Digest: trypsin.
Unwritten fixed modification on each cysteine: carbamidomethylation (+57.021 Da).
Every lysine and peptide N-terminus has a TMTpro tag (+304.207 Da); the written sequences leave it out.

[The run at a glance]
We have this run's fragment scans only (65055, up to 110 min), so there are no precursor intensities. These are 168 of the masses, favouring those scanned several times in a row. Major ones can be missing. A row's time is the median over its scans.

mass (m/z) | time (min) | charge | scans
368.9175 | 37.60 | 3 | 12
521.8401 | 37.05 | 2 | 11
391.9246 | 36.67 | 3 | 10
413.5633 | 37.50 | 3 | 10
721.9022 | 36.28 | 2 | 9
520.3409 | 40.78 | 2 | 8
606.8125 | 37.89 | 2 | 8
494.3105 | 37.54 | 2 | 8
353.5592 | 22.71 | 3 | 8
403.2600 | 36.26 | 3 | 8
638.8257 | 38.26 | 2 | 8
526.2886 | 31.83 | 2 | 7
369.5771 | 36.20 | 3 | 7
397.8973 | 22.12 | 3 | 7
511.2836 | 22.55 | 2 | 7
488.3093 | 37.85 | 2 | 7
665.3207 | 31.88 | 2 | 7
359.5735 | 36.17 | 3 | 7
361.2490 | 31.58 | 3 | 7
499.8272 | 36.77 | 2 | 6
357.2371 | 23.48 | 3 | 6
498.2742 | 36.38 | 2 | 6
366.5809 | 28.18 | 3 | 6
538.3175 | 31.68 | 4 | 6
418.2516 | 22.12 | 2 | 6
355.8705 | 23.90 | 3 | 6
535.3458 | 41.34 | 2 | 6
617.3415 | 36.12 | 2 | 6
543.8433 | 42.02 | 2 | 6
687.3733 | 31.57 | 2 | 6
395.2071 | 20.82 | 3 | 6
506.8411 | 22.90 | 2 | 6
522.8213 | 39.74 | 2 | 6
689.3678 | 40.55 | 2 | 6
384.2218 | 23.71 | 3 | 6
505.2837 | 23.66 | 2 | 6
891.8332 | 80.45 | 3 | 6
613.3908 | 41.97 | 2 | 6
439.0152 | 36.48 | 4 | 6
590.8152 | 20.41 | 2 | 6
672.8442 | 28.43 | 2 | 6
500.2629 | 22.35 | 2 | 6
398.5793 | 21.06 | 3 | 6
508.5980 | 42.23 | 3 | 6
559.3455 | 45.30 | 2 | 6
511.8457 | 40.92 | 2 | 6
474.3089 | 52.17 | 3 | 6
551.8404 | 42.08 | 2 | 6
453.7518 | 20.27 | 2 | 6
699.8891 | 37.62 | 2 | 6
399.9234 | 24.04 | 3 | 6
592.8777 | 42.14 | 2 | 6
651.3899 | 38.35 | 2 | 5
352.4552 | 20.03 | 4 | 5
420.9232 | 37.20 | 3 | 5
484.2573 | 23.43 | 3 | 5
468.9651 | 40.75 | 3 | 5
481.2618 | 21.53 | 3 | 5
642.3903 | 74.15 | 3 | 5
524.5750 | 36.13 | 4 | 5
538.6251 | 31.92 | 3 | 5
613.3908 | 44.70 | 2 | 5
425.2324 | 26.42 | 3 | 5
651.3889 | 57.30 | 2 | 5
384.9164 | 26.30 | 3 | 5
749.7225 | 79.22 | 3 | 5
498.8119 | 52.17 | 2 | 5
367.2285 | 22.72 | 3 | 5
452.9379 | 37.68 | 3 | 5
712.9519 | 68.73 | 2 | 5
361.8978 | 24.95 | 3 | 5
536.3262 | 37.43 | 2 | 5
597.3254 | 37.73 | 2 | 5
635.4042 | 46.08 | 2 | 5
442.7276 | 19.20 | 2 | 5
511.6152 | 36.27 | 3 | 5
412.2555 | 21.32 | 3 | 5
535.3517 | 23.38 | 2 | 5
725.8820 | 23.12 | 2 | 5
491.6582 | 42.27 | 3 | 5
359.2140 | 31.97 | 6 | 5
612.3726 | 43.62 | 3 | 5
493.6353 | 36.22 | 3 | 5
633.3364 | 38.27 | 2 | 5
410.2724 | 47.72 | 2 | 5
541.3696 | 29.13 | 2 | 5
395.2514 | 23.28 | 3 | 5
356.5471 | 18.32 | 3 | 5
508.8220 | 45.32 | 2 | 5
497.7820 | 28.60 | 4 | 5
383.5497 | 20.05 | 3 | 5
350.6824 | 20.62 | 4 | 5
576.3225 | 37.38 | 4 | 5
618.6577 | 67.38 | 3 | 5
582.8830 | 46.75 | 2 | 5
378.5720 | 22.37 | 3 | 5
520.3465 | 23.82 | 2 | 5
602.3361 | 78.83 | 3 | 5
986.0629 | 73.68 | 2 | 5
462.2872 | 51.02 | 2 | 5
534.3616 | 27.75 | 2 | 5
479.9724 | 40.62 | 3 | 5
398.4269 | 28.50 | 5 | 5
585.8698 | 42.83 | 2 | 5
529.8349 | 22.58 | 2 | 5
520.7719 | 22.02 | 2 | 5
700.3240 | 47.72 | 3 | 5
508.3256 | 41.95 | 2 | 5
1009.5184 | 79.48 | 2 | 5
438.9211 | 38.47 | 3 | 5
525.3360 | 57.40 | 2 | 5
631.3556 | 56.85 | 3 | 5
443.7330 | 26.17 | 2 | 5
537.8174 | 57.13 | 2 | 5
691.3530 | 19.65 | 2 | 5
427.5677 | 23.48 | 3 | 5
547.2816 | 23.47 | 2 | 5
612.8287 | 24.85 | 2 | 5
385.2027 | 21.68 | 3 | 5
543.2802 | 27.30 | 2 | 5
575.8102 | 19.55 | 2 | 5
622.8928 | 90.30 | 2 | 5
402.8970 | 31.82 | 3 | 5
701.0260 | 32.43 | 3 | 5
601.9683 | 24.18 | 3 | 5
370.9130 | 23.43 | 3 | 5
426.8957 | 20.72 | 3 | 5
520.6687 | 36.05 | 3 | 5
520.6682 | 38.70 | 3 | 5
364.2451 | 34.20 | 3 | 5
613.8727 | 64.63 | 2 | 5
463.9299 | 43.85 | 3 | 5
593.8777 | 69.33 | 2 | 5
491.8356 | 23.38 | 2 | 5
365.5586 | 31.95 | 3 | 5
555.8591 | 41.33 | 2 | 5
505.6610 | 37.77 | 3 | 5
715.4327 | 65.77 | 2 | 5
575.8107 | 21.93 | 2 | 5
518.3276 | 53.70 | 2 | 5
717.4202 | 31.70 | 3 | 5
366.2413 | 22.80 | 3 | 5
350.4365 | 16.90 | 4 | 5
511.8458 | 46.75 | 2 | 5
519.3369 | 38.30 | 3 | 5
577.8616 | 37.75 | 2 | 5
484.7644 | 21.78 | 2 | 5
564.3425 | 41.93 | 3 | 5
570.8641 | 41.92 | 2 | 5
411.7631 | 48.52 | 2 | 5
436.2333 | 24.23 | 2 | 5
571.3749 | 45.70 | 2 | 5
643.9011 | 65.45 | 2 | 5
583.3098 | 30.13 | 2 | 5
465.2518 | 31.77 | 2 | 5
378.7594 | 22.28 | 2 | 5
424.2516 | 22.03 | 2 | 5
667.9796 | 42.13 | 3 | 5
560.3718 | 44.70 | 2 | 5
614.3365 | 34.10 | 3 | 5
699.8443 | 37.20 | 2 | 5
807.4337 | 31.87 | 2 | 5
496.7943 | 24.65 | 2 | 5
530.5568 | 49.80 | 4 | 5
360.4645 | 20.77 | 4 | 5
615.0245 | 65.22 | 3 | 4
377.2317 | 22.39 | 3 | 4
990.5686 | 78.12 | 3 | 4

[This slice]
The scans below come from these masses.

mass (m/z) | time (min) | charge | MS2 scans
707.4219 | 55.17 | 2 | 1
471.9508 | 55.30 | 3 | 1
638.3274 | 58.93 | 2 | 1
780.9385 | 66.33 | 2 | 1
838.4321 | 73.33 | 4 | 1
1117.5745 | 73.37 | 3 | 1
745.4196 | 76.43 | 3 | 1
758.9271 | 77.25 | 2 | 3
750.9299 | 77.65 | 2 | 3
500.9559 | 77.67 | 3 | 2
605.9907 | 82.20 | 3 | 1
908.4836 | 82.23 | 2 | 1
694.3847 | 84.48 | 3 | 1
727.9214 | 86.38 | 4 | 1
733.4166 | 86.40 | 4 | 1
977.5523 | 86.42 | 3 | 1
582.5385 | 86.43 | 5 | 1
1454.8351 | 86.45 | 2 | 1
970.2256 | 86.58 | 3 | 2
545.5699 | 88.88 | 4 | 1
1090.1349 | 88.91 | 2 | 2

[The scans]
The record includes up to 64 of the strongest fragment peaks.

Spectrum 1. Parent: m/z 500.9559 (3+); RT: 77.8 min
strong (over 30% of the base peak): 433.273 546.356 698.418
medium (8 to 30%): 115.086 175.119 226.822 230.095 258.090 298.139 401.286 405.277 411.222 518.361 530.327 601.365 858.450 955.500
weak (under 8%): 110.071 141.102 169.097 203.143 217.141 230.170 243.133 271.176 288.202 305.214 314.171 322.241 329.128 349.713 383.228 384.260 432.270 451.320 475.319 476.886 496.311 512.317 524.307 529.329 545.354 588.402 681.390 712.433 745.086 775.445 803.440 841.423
ID: QLPCPAELLR
Probability: 0.99
Runners-up: none in contention
Fragment ions: 175.119 [y1+], 288.202 [y2+], 401.286 [y3+], 530.327 [y4+], 601.365 [y5+], 698.418 [y6+], 349.713 [y6++], 858.450 [y7+], 955.500 [y8+], 433.273 [b1+], 546.356 [b2+], 803.440 [b4+], 271.176 [y2-NH3+], 384.260 [y3-NH3+], 512.317 [y4-H2O+], 681.390 [y6-NH3+], 841.423 [y7-NH3+], 529.329 [b2-NH3+], 405.277 [a1+], 518.361 [a2+], 775.445 [a4+], 141.102 [PA-CO internal], 169.097 [PA internal], 230.095 [PC-CO internal], 243.133 [EL internal], 258.090 [PC internal], 298.139 [PAE internal], 314.171 [AEL internal], 329.128 [CPA internal], 411.222 [PAEL internal], 524.307 [PAELL internal], 305.214 [cleaved tag]

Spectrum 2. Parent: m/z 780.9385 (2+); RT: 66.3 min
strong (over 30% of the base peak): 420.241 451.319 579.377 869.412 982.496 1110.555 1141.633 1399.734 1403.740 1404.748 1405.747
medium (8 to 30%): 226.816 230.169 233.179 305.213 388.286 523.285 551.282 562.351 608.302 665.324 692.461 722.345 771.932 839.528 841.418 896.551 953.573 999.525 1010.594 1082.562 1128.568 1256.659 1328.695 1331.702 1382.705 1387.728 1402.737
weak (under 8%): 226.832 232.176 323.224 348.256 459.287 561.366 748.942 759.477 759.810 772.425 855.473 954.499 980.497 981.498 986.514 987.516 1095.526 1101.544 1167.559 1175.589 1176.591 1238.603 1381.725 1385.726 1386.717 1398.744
ID: DMGGGFLQK
Probability: 0.99
Runners-up: none in contention
Fragment ions: 451.319 [y1+], 579.377 [y2+], 692.461 [y3+], 839.528 [y4+], 896.551 [y5+], 953.573 [y6+], 1010.594 [y7+], 1141.633 [y8+], 420.241 [b1+], 551.282 [b2+], 608.302 [b3+], 665.324 [b4+], 722.345 [b5+], 869.412 [b6+], 982.496 [b7+], 1110.555 [b8+], 561.366 [y2-H2O+], 562.351 [y2-NH3+], 523.285 [a2+], 841.418 [a6+], 954.499 [a7+], 1082.562 [a8+], 771.932 [precursor-H2O++], 772.425 [precursor-NH3++], 305.213 [cleaved tag]

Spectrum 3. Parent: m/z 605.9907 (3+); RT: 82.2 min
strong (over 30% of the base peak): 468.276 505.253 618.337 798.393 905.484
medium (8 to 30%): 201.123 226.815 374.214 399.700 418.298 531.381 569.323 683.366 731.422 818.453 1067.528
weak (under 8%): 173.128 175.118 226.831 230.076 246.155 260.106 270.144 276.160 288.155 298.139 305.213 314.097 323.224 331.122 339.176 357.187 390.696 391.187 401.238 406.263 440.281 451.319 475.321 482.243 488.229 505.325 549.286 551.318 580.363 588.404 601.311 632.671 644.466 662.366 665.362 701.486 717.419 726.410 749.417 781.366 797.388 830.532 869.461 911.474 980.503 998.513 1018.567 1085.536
ID: YTNDLSSILMQAR
Probability: 0.99
Runners-up: none in contention
Fragment ions: 175.118 [y1+], 246.155 [y2+], 374.214 [y3+], 505.253 [y4+], 618.337 [y5+], 731.422 [y6+], 818.453 [y7+], 905.484 [y8+], 1018.567 [y9+], 468.276 [b1+], 569.323 [b2+], 683.366 [b3+], 798.393 [b4+], 911.474 [b5+], 998.513 [b6+], 1085.536 [b7+], 357.187 [y3-NH3+], 488.229 [y4-NH3+], 601.311 [y5-NH3+], 551.318 [b2-H2O+], 665.362 [b3-H2O+], 781.366 [b4-NH3+], 980.503 [b6-H2O+], 1067.528 [b7-H2O+], 440.281 [a1+], 173.128 [LS-CO internal], 201.123 [LS internal], 230.076 [ND internal], 260.106 [MQ internal], 270.144 [LSS-H2O internal], 288.155 [LSS internal], 331.122 [TND internal], 401.238 [LSSI internal], 305.213 [cleaved tag]

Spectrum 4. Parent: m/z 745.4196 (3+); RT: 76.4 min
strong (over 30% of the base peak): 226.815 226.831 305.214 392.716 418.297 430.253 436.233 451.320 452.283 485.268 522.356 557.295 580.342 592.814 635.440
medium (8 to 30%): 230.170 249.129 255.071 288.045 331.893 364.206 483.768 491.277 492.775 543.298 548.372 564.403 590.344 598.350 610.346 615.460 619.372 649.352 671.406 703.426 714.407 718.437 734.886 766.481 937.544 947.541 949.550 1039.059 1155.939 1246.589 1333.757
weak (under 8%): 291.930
ID: ADVHGSLEAINGMLAK
Probability: 0.99
Runners-up: none in contention
Fragment ions: 451.320 [y1+], 522.356 [y2+], 635.440 [y3+], 766.481 [y4+], 937.544 [y6+], 491.277 [b2+], 590.344 [b3+], 364.206 [b4++], 392.716 [b5++], 436.233 [b6++], 492.775 [b7++], 557.295 [b8++], 592.814 [b9++], 649.352 [b10++], 734.886 [b12++], 483.768 [b7-H2O++], 305.214 [cleaved tag]

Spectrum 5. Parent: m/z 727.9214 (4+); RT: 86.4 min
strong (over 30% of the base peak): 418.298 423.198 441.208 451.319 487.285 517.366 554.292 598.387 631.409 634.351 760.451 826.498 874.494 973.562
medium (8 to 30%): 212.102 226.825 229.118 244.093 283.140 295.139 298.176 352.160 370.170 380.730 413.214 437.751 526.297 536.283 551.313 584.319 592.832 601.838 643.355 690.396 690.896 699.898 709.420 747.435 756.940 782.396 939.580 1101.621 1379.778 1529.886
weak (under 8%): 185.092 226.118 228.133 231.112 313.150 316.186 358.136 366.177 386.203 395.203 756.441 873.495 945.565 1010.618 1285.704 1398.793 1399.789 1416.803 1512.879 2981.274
ID: LVNENVQTTLIPAGGSAIVEFK
Probability: 0.99
Runners-up: none in contention
Fragment ions: 451.319 [y1+], 598.387 [y2+], 826.498 [y4+], 939.580 [y5+], 1010.618 [y6+], 1379.778 [y11+], 690.396 [y11++], 418.298 [b1+], 517.366 [b2+], 631.409 [b3+], 760.451 [b4+], 874.494 [b5+], 973.562 [b6+], 1101.621 [b7+], 1416.803 [b10+], 1529.886 [b11+], 709.420 [y3-H2O+], 1285.704 [b9-H2O+], 1398.793 [b10-H2O+], 945.565 [a6+], 226.118 [PAG internal], 228.133 [VQ internal], 229.118 [VE internal], 244.093 [NE internal], 283.140 [PAGG internal], 298.176 [TTL-H2O internal], 316.186 [TTL internal], 358.136 [NEN internal], 370.170 [PAGGS internal], 441.208 [PAGGSA internal], 690.896 [y11++ 13C], 1399.789 [b10-H2O+ 13C]

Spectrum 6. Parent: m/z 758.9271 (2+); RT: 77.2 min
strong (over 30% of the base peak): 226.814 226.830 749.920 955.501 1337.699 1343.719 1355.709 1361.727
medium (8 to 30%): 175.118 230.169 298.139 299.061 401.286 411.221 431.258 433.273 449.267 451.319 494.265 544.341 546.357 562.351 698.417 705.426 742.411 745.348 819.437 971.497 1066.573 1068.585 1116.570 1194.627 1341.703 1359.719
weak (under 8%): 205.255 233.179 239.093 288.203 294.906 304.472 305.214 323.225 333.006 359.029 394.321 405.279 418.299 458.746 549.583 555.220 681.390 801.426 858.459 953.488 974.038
Compared with scan 1, the neutral mass is about 15.99 Da heavier. The peaks in common include scan 1's b1+, b2+, y1+, y2+, y3+, y6+ and y7+. Shifted by that mass: that scan's b4+ to 819.437, y8+ to 971.497.
ID: QLP[+15.9949]CPAELLR
Probability: 0.50
Runners-up: something unlisted 0.50
Fragment ions: 175.118 [y1+], 288.203 [y2+], 401.286 [y3+], 698.417 [y6+], 858.459 [y7+], 971.497 [y8+], 433.273 [b1+], 546.357 [b2+], 819.437 [b4+], 1116.570 [b7+], 681.390 [y6-NH3+], 953.488 [y8-H2O+], 1066.573 [y9-H2O+], 801.426 [b4-H2O+], 405.279 [a1+], 749.920 [precursor-H2O++], 298.139 [PAE internal], 411.221 [PAEL internal], 305.214 [cleaved tag]

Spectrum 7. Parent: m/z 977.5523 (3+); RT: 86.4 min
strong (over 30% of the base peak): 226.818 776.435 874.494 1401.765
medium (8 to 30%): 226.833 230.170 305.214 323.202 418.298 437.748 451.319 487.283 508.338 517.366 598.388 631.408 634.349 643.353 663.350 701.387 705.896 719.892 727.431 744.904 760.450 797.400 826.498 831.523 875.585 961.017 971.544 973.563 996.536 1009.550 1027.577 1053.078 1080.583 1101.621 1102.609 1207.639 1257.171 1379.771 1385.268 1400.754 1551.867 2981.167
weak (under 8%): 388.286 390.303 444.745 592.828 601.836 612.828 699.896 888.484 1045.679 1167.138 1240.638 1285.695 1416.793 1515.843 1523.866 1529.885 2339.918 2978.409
ID: unassigned

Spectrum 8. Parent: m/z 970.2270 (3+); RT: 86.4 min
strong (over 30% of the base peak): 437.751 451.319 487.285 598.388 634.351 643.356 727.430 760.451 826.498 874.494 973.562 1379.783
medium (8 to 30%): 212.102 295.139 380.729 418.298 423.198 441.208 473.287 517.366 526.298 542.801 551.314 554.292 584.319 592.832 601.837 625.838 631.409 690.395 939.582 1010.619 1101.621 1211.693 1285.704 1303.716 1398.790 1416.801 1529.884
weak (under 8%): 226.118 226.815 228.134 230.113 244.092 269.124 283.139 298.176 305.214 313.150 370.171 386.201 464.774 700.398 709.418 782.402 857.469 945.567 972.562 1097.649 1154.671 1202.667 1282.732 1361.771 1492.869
Same neutral mass as scan 5, at another charge and at about the same time. Recurring here: that scan's b11+, y1+, y2+, y4+, y5+, y6+, y11+ and y11++.
ID: LVNENVQTTLIPAGGSAIVEFK
Probability: 0.99
Runners-up: none in contention
Fragment ions: 451.319 [y1+], 598.388 [y2+], 727.430 [y3+], 826.498 [y4+], 939.582 [y5+], 1010.619 [y6+], 1097.649 [y7+], 1154.671 [y8+], 1211.693 [y9+], 1282.732 [y10+], 1379.783 [y11+], 690.395 [y11++], 1492.869 [y12+], 418.298 [b1+], 517.366 [b2+], 631.409 [b3+], 760.451 [b4+], 874.494 [b5+], 973.562 [b6+], 1101.621 [b7+], 1202.667 [b8+], 1303.716 [b9+], 1416.801 [b10+], 1529.884 [b11+], 709.418 [y3-H2O+], 1361.771 [y11-H2O+], 857.469 [b5-NH3+], 1285.704 [b9-H2O+], 1398.790 [b10-H2O+], 945.567 [a6+], 212.102 [QT-H2O internal], 226.118 [PAG internal], 228.134 [VQ internal], 230.113 [QT internal], 244.092 [NE internal], 283.139 [PAGG internal], 370.171 [PAGGS internal], 441.208 [PAGGSA internal], 305.214 [cleaved tag]

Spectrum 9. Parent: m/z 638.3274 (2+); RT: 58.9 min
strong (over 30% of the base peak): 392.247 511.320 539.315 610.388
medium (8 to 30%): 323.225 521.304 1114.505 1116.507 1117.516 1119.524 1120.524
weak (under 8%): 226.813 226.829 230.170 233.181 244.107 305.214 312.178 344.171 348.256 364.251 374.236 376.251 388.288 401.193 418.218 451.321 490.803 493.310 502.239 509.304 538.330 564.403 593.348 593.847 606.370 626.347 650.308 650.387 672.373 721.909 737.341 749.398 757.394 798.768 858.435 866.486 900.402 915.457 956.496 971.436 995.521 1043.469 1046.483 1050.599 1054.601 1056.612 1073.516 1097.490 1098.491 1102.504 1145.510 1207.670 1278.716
ID: AYSMTGWR
Probability: 0.99
Runners-up: none in contention
Fragment ions: 418.218 [y3+], 650.308 [y5+], 737.341 [y6+], 900.402 [y7+], 376.251 [b1+], 539.315 [b2+], 626.347 [b3+], 757.394 [b4+], 858.435 [b5+], 915.457 [b6+], 344.171 [y2-NH3+], 401.193 [y3-NH3+], 502.239 [y4-NH3+], 521.304 [b2-H2O+], 348.256 [a1+], 511.320 [a2+], 244.107 [GW internal], 305.214 [cleaved tag]

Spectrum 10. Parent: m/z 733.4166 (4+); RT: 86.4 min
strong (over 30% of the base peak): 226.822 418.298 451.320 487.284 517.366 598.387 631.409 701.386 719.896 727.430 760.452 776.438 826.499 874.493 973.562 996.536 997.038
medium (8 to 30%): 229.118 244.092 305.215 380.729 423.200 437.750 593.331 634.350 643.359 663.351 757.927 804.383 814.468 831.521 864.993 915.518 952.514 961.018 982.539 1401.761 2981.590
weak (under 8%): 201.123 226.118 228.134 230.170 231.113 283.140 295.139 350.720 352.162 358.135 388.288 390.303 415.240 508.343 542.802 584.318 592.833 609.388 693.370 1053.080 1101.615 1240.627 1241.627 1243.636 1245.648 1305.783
ID: unidentified

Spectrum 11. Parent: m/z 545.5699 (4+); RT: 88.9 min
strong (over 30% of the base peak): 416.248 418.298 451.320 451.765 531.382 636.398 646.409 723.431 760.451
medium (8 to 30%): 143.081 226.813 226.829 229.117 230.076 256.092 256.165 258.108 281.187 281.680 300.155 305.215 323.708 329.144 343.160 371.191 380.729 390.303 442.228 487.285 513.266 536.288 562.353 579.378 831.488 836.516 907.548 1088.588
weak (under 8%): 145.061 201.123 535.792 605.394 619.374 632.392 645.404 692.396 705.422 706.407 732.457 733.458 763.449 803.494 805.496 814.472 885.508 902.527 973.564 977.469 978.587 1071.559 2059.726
ID: LLDNAAADLAAISGQK
Probability: 0.99
Runners-up: none in contention
Fragment ions: 451.320 [y1+], 579.378 [y2+], 636.398 [y3+], 723.431 [y4+], 836.516 [y5+], 907.548 [y6+], 978.587 [y7+], 418.298 [b1+], 531.382 [b2+], 646.409 [b3+], 760.451 [b4+], 831.488 [b5+], 902.527 [b6+], 973.564 [b7+], 1088.588 [b8+], 562.353 [y2-NH3+], 281.680 [y2-NH3++], 619.374 [y3-NH3+], 705.422 [y4-H2O+], 706.407 [y4-NH3+], 1071.559 [b8-NH3+], 390.303 [a1+], 732.457 [a4+], 803.494 [a5+], 143.081 [AA internal], 145.061 [SG internal], 201.123 [IS internal], 229.117 [LD internal], 230.076 [DN internal], 256.165 [LAA internal], 258.108 [AAD internal], 300.155 [ADL internal], 329.144 [AAAD internal], 343.160 [LDN internal], 371.191 [AADL internal], 305.215 [cleaved tag]

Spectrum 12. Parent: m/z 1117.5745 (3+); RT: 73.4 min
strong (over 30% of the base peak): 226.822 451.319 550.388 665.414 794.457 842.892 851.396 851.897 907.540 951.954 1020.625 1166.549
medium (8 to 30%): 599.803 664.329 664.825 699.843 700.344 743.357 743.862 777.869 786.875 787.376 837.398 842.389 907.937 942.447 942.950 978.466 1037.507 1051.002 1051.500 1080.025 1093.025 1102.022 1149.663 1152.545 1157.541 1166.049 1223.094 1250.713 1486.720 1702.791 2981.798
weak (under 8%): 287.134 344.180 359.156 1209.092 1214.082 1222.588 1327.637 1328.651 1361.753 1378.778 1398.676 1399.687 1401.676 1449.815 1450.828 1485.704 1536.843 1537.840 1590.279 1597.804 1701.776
ID: RGAEYTSEEASSEISAQTEIIEDVK
Probability: 0.99
Runners-up: none in contention
Fragment ions: 451.319 [y1+], 550.388 [y2+], 665.414 [y3+], 794.457 [y4+], 907.540 [y5+], 1020.625 [y6+], 1149.663 [y7+], 1250.713 [y8+], 1378.778 [y9+], 1449.815 [y10+], 1536.843 [y11+], 599.803 [b8++], 1327.637 [b9+], 664.329 [b9++], 1398.676 [b10+], 699.843 [b10++], 1485.704 [b11+], 743.357 [b11++], 786.875 [b12++], 1701.776 [b13+], 851.396 [b13++], 907.937 [b14++], 1051.002 [b17++], 1166.049 [b19++], 1222.588 [b20++], 1361.753 [y9-NH3+], 777.869 [b12-H2O++], 842.389 [b13-H2O++], 942.447 [b15-H2O++], 978.466 [b16-NH3++], 1157.541 [b19-NH3++], 1214.082 [b20-NH3++], 287.134 [SAQ internal], 344.180 [TEI internal], 359.156 [QTE internal], 664.825 [b9++ 13C], 700.344 [b10++ 13C], 743.862 [b11++ 13C], 787.376 [b12++ 13C], 842.892 [b13-H2O++ 13C], 851.897 [b13++ 13C], 942.950 [b15-H2O++ 13C], 1051.500 [b17++ 13C], 1166.549 [b19++ 13C], 1328.651 [b9+ 13C], 1399.687 [b10+ 13C], 1450.828 [y10+ 13C], 1537.840 [y11+ 13C], 1702.791 [b13+ 13C]

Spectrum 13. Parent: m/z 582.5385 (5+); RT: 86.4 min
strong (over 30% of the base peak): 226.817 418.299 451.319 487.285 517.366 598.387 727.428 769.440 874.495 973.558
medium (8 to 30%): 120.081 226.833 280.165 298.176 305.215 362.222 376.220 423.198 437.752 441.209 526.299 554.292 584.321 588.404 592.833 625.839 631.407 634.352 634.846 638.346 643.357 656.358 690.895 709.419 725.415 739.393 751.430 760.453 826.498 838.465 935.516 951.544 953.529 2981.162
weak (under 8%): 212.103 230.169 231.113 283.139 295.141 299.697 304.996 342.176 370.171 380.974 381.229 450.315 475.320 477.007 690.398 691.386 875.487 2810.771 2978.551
The same neutral mass as scan 5, in a different charge state and at about the same time. Shared peaks include that scan's b3+, b4+, b5+, b6+, y1+, y2+, y4+ and y11++.
ID: LVNENVQTTLIPAGGSAIVEFK
Probability: 0.99
Runners-up: none in contention
Fragment ions: 451.319 [y1+], 598.387 [y2+], 299.697 [y2++], 727.428 [y3+], 826.498 [y4+], 690.398 [y11++], 418.299 [b1+], 517.366 [b2+], 631.407 [b3+], 760.453 [b4+], 874.495 [b5+], 973.558 [b6+], 709.419 [y3-H2O+], 283.139 [PAGG internal], 342.176 [NVQ internal], 370.171 [PAGGS internal], 441.209 [PAGGSA internal], 120.081 [F immonium], 305.215 [cleaved tag], 690.895 [y11++ 13C]

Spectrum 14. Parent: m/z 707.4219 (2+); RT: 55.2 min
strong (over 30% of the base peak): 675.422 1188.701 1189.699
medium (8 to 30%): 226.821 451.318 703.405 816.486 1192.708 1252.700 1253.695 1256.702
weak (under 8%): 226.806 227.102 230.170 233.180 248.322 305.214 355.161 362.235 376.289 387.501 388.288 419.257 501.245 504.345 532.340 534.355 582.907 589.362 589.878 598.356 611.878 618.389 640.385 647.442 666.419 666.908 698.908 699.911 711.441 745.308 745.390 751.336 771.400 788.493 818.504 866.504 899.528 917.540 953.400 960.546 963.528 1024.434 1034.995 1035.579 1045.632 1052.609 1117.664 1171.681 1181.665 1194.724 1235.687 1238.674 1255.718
ID: GGLGNLM[+15.9949]K
Probability: 0.90
Runners-up: none in contention
Fragment ions: 451.318 [y1+], 598.356 [y2+], 711.441 [y3+], 1052.609 [y7+], 362.235 [b1+], 419.257 [b2+], 532.340 [b3+], 589.362 [b4+], 703.405 [b5+], 816.486 [b6+], 963.528 [b7+], 534.355 [y2-CH4SO+], 647.442 [y3-CH4SO+], 818.504 [y5-CH4SO+], 1035.579 [y7-NH3+], 899.528 [b7-CH4SO+], 504.345 [a3+], 788.493 [a6+], 675.422 [precursor-CH4SO++], 698.908 [precursor-NH3++], 305.214 [cleaved tag]

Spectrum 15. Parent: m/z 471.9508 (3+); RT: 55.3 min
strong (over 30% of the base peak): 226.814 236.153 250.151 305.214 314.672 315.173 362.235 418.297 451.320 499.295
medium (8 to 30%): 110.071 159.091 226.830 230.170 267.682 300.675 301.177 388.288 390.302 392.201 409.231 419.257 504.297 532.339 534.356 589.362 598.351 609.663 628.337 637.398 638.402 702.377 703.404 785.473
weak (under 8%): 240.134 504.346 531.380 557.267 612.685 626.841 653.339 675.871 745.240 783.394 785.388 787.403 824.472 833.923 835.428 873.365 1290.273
Same neutral mass as scan 14, in a different charge state and at about the same time. Shared peaks include scan 14's b1+, b2+, b3+, b4+, b5+, y1+ and y2+.
ID: GGLGNLM[+15.9949]K
Probability: 0.99
Runners-up: none in contention
Fragment ions: 451.320 [y1+], 598.351 [y2+], 362.235 [b1+], 419.257 [b2+], 532.339 [b3+], 589.362 [b4+], 703.404 [b5+], 534.356 [y2-CH4SO+], 504.346 [a3+], 305.214 [cleaved tag]

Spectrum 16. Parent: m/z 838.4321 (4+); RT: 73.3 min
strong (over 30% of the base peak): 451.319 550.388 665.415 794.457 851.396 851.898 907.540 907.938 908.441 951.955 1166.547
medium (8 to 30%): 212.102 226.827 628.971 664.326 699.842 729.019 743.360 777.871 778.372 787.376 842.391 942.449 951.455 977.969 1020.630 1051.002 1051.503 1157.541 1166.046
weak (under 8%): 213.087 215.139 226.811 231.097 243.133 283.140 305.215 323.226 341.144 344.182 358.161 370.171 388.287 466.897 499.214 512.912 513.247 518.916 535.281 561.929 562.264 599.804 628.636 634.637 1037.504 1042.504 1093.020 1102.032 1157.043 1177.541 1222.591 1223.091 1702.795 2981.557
Same neutral mass as scan 12, in a different charge state and at about the same time. Shared peaks include scan 12's b19++, b20++, y1+, y2+, y3+, y4+, y5+ and y6+.
ID: RGAEYTSEEASSEISAQTEIIEDVK
Probability: 0.99
Runners-up: none in contention
Fragment ions: 451.319 [y1+], 550.388 [y2+], 665.415 [y3+], 794.457 [y4+], 907.540 [y5+], 1020.630 [y6+], 535.281 [b7++], 599.804 [b8++], 664.326 [b9++], 699.842 [b10++], 743.360 [b11++], 851.396 [b13++], 907.938 [b14++], 951.455 [b15++], 1051.002 [b17++], 1166.046 [b19++], 1222.591 [b20++], 777.871 [b12-H2O++], 842.391 [b13-H2O++], 942.449 [b15-H2O++], 977.969 [b16-H2O++], 1093.020 [b18-NH3++], 1157.043 [b19-H2O++], 1157.541 [b19-NH3++], 213.087 [TE-H2O internal], 215.139 [EI-CO internal], 231.097 [TE internal], 243.133 [EI internal], 344.182 [TEI internal], 358.161 [IED internal], 305.215 [cleaved tag], 778.372 [b12-H2O++ 13C], 851.898 [b13++ 13C], 908.441 [b14++ 13C], 951.955 [b15++ 13C], 1051.503 [b17++ 13C], 1223.091 [b20++ 13C]

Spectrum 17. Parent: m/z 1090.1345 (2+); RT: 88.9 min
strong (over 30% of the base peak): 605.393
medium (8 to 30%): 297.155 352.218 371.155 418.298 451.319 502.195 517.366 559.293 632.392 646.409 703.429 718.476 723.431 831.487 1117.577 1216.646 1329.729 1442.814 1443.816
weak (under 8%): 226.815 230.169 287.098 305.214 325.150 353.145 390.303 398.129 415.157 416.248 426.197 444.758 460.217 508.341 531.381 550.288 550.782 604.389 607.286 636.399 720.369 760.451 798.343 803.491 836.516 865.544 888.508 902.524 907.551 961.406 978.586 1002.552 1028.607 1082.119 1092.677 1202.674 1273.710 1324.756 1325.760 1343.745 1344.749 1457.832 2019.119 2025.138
Same neutral mass as scan 11, at another charge and at about the same time. Recurring here: scan 11's b5+, b6+, y1+, y3+, y4+, y5+, y6+ and y7+.
ID: LLDNAAADLAAISGQK
Probability: 0.99
Runners-up: none in contention
Fragment ions: 451.319 [y1+], 636.399 [y3+], 723.431 [y4+], 836.516 [y5+], 907.551 [y6+], 978.586 [y7+], 418.298 [b1+], 531.381 [b2+], 646.409 [b3+], 760.451 [b4+], 831.487 [b5+], 902.524 [b6+], 1343.745 [b11+], 390.303 [a1+], 803.491 [a5+], 305.214 [cleaved tag], 1344.749 [b11+ 13C]

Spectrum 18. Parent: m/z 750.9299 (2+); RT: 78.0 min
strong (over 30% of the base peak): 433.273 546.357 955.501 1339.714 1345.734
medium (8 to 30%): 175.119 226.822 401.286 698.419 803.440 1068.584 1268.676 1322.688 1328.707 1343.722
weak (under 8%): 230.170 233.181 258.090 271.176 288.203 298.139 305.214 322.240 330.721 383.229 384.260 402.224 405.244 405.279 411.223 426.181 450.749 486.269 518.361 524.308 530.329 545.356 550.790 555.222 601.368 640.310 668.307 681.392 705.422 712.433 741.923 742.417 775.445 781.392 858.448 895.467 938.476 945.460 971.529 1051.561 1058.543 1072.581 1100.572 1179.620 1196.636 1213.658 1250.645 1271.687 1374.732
Same neutral mass as scan 1, in a different charge state and at about the same time. The peaks in common include that scan's y1+, y2+, y3+, y4+, y5+, y6+, y7+ and y8+.
ID: QLPCPAELLR
Probability: 0.99
Runners-up: none in contention
Fragment ions: 175.119 [y1+], 288.203 [y2+], 401.286 [y3+], 530.329 [y4+], 601.368 [y5+], 698.419 [y6+], 858.448 [y7+], 955.501 [y8+], 1068.584 [y9+], 433.273 [b1+], 546.357 [b2+], 803.440 [b4+], 971.529 [b6+], 1100.572 [b7+], 1213.658 [b8+], 271.176 [y2-NH3+], 384.260 [y3-NH3+], 681.392 [y6-NH3+], 938.476 [y8-NH3+], 1051.561 [y9-NH3+], 1196.636 [b8-NH3+], 405.279 [a1+], 518.361 [a2+], 775.445 [a4+], 1072.581 [a7+], 741.923 [precursor-H2O++], 742.417 [precursor-NH3++], 258.090 [PC internal], 298.139 [PAE internal], 411.223 [PAEL internal], 426.181 [PCPA internal], 524.308 [PAELL internal], 555.222 [PCPAE internal], 668.307 [PCPAEL internal], 305.214 [cleaved tag]

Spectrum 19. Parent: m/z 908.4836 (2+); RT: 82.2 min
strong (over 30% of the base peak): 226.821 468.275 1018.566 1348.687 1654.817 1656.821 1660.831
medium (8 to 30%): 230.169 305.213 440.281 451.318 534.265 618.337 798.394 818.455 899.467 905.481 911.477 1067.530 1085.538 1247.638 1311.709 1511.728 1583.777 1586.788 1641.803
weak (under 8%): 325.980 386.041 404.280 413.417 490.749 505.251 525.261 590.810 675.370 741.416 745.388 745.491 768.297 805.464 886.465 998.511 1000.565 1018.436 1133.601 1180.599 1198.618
The same neutral mass as scan 3, in a different charge state and at about the same time. The peaks in common include that scan's b5+, b6+, b7+, y4+, y5+, y7+, y8+ and y9+.
ID: YTNDLSSILMQAR
Probability: 0.99
Runners-up: none in contention
Fragment ions: 505.251 [y4+], 618.337 [y5+], 818.455 [y7+], 905.481 [y8+], 1018.566 [y9+], 1133.601 [y10+], 1247.638 [y11+], 1348.687 [y12+], 468.275 [b1+], 798.394 [b4+], 911.477 [b5+], 998.511 [b6+], 1085.538 [b7+], 1198.618 [b8+], 1311.709 [b9+], 1000.565 [y9-H2O+], 1067.530 [b7-H2O+], 1180.599 [b8-H2O+], 440.281 [a1+], 899.467 [precursor-H2O++], 305.213 [cleaved tag]

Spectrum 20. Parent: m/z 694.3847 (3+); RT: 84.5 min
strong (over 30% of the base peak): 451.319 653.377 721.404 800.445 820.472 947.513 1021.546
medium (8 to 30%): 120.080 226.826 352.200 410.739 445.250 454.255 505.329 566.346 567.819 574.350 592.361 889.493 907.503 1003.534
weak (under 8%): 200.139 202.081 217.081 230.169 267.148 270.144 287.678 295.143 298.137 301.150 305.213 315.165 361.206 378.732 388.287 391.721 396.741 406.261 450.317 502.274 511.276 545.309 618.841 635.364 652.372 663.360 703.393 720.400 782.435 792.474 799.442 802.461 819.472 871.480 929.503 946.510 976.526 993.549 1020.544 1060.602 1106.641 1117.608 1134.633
ID: TVSEVSNIFFSDK
Probability: 0.99
Runners-up: none in contention
Fragment ions: 451.319 [y1+], 566.346 [y2+], 653.377 [y3+], 800.445 [y4+], 947.513 [y5+], 1060.602 [y6+], 406.261 [b1+], 505.329 [b2+], 592.361 [b3+], 721.404 [b4+], 820.472 [b5+], 907.503 [b6+], 1021.546 [b7+], 1134.633 [b8+], 635.364 [y3-H2O+], 782.435 [y4-H2O+], 391.721 [y4-H2O++], 929.503 [y5-H2O+], 574.350 [b3-H2O+], 703.393 [b4-H2O+], 802.461 [b5-H2O+], 889.493 [b6-H2O+], 1003.534 [b7-H2O+], 1117.608 [b8-NH3+], 792.474 [a5+], 993.549 [a7+], 1106.641 [a8+], 202.081 [SN internal], 217.081 [SE internal], 267.148 [FF-CO internal], 295.143 [FF internal], 301.150 [VSN internal], 315.165 [SNI internal], 120.080 [F immonium], 305.213 [cleaved tag]

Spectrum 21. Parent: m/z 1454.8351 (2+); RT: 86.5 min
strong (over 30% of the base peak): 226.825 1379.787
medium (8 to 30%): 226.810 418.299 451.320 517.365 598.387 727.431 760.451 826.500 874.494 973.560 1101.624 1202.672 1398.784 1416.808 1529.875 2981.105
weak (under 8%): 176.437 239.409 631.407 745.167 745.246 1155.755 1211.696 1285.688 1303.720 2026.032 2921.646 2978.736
Same neutral mass as scan 13, in a different charge state and at about the same time. The peaks in common include that scan's b3+, b4+, b5+, b6+, y1+, y2+, y3+ and y4+.
ID: LVNENVQTTLIPAGGSAIVEFK
Probability: 0.99
Runners-up: none in contention
Fragment ions: 451.320 [y1+], 598.387 [y2+], 727.431 [y3+], 826.500 [y4+], 1211.696 [y9+], 1379.787 [y11+], 418.299 [b1+], 517.365 [b2+], 631.407 [b3+], 760.451 [b4+], 874.494 [b5+], 973.560 [b6+], 1101.624 [b7+], 1202.672 [b8+], 1303.720 [b9+], 1416.808 [b10+], 1529.875 [b11+], 1398.784 [b10-H2O+]

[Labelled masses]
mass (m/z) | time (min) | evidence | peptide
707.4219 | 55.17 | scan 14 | GGLGNLM[+15.9949]K
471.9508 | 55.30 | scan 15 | GGLGNLM[+15.9949]K
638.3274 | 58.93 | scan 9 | AYSMTGWR
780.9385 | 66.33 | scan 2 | DMGGGFLQK
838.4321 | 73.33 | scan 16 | RGAEYTSEEASSEISAQTEIIEDVK
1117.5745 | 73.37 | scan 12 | RGAEYTSEEASSEISAQTEIIEDVK
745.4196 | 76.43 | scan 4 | ADVHGSLEAINGMLAK
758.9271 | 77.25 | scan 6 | QLP[+15.9949]CPAELLR (uncertain)
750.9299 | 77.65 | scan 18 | QLPCPAELLR
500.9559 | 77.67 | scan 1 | QLPCPAELLR
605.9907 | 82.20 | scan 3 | YTNDLSSILMQAR
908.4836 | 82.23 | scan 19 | YTNDLSSILMQAR
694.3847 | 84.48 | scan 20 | TVSEVSNIFFSDK
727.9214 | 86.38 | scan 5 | LVNENVQTTLIPAGGSAIVEFK
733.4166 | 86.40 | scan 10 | unknown
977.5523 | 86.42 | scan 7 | unknown
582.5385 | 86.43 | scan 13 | LVNENVQTTLIPAGGSAIVEFK
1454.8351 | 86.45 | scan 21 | LVNENVQTTLIPAGGSAIVEFK
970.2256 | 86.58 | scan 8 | LVNENVQTTLIPAGGSAIVEFK
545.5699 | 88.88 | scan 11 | LLDNAAADLAAISGQK
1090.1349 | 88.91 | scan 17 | LLDNAAADLAAISGQK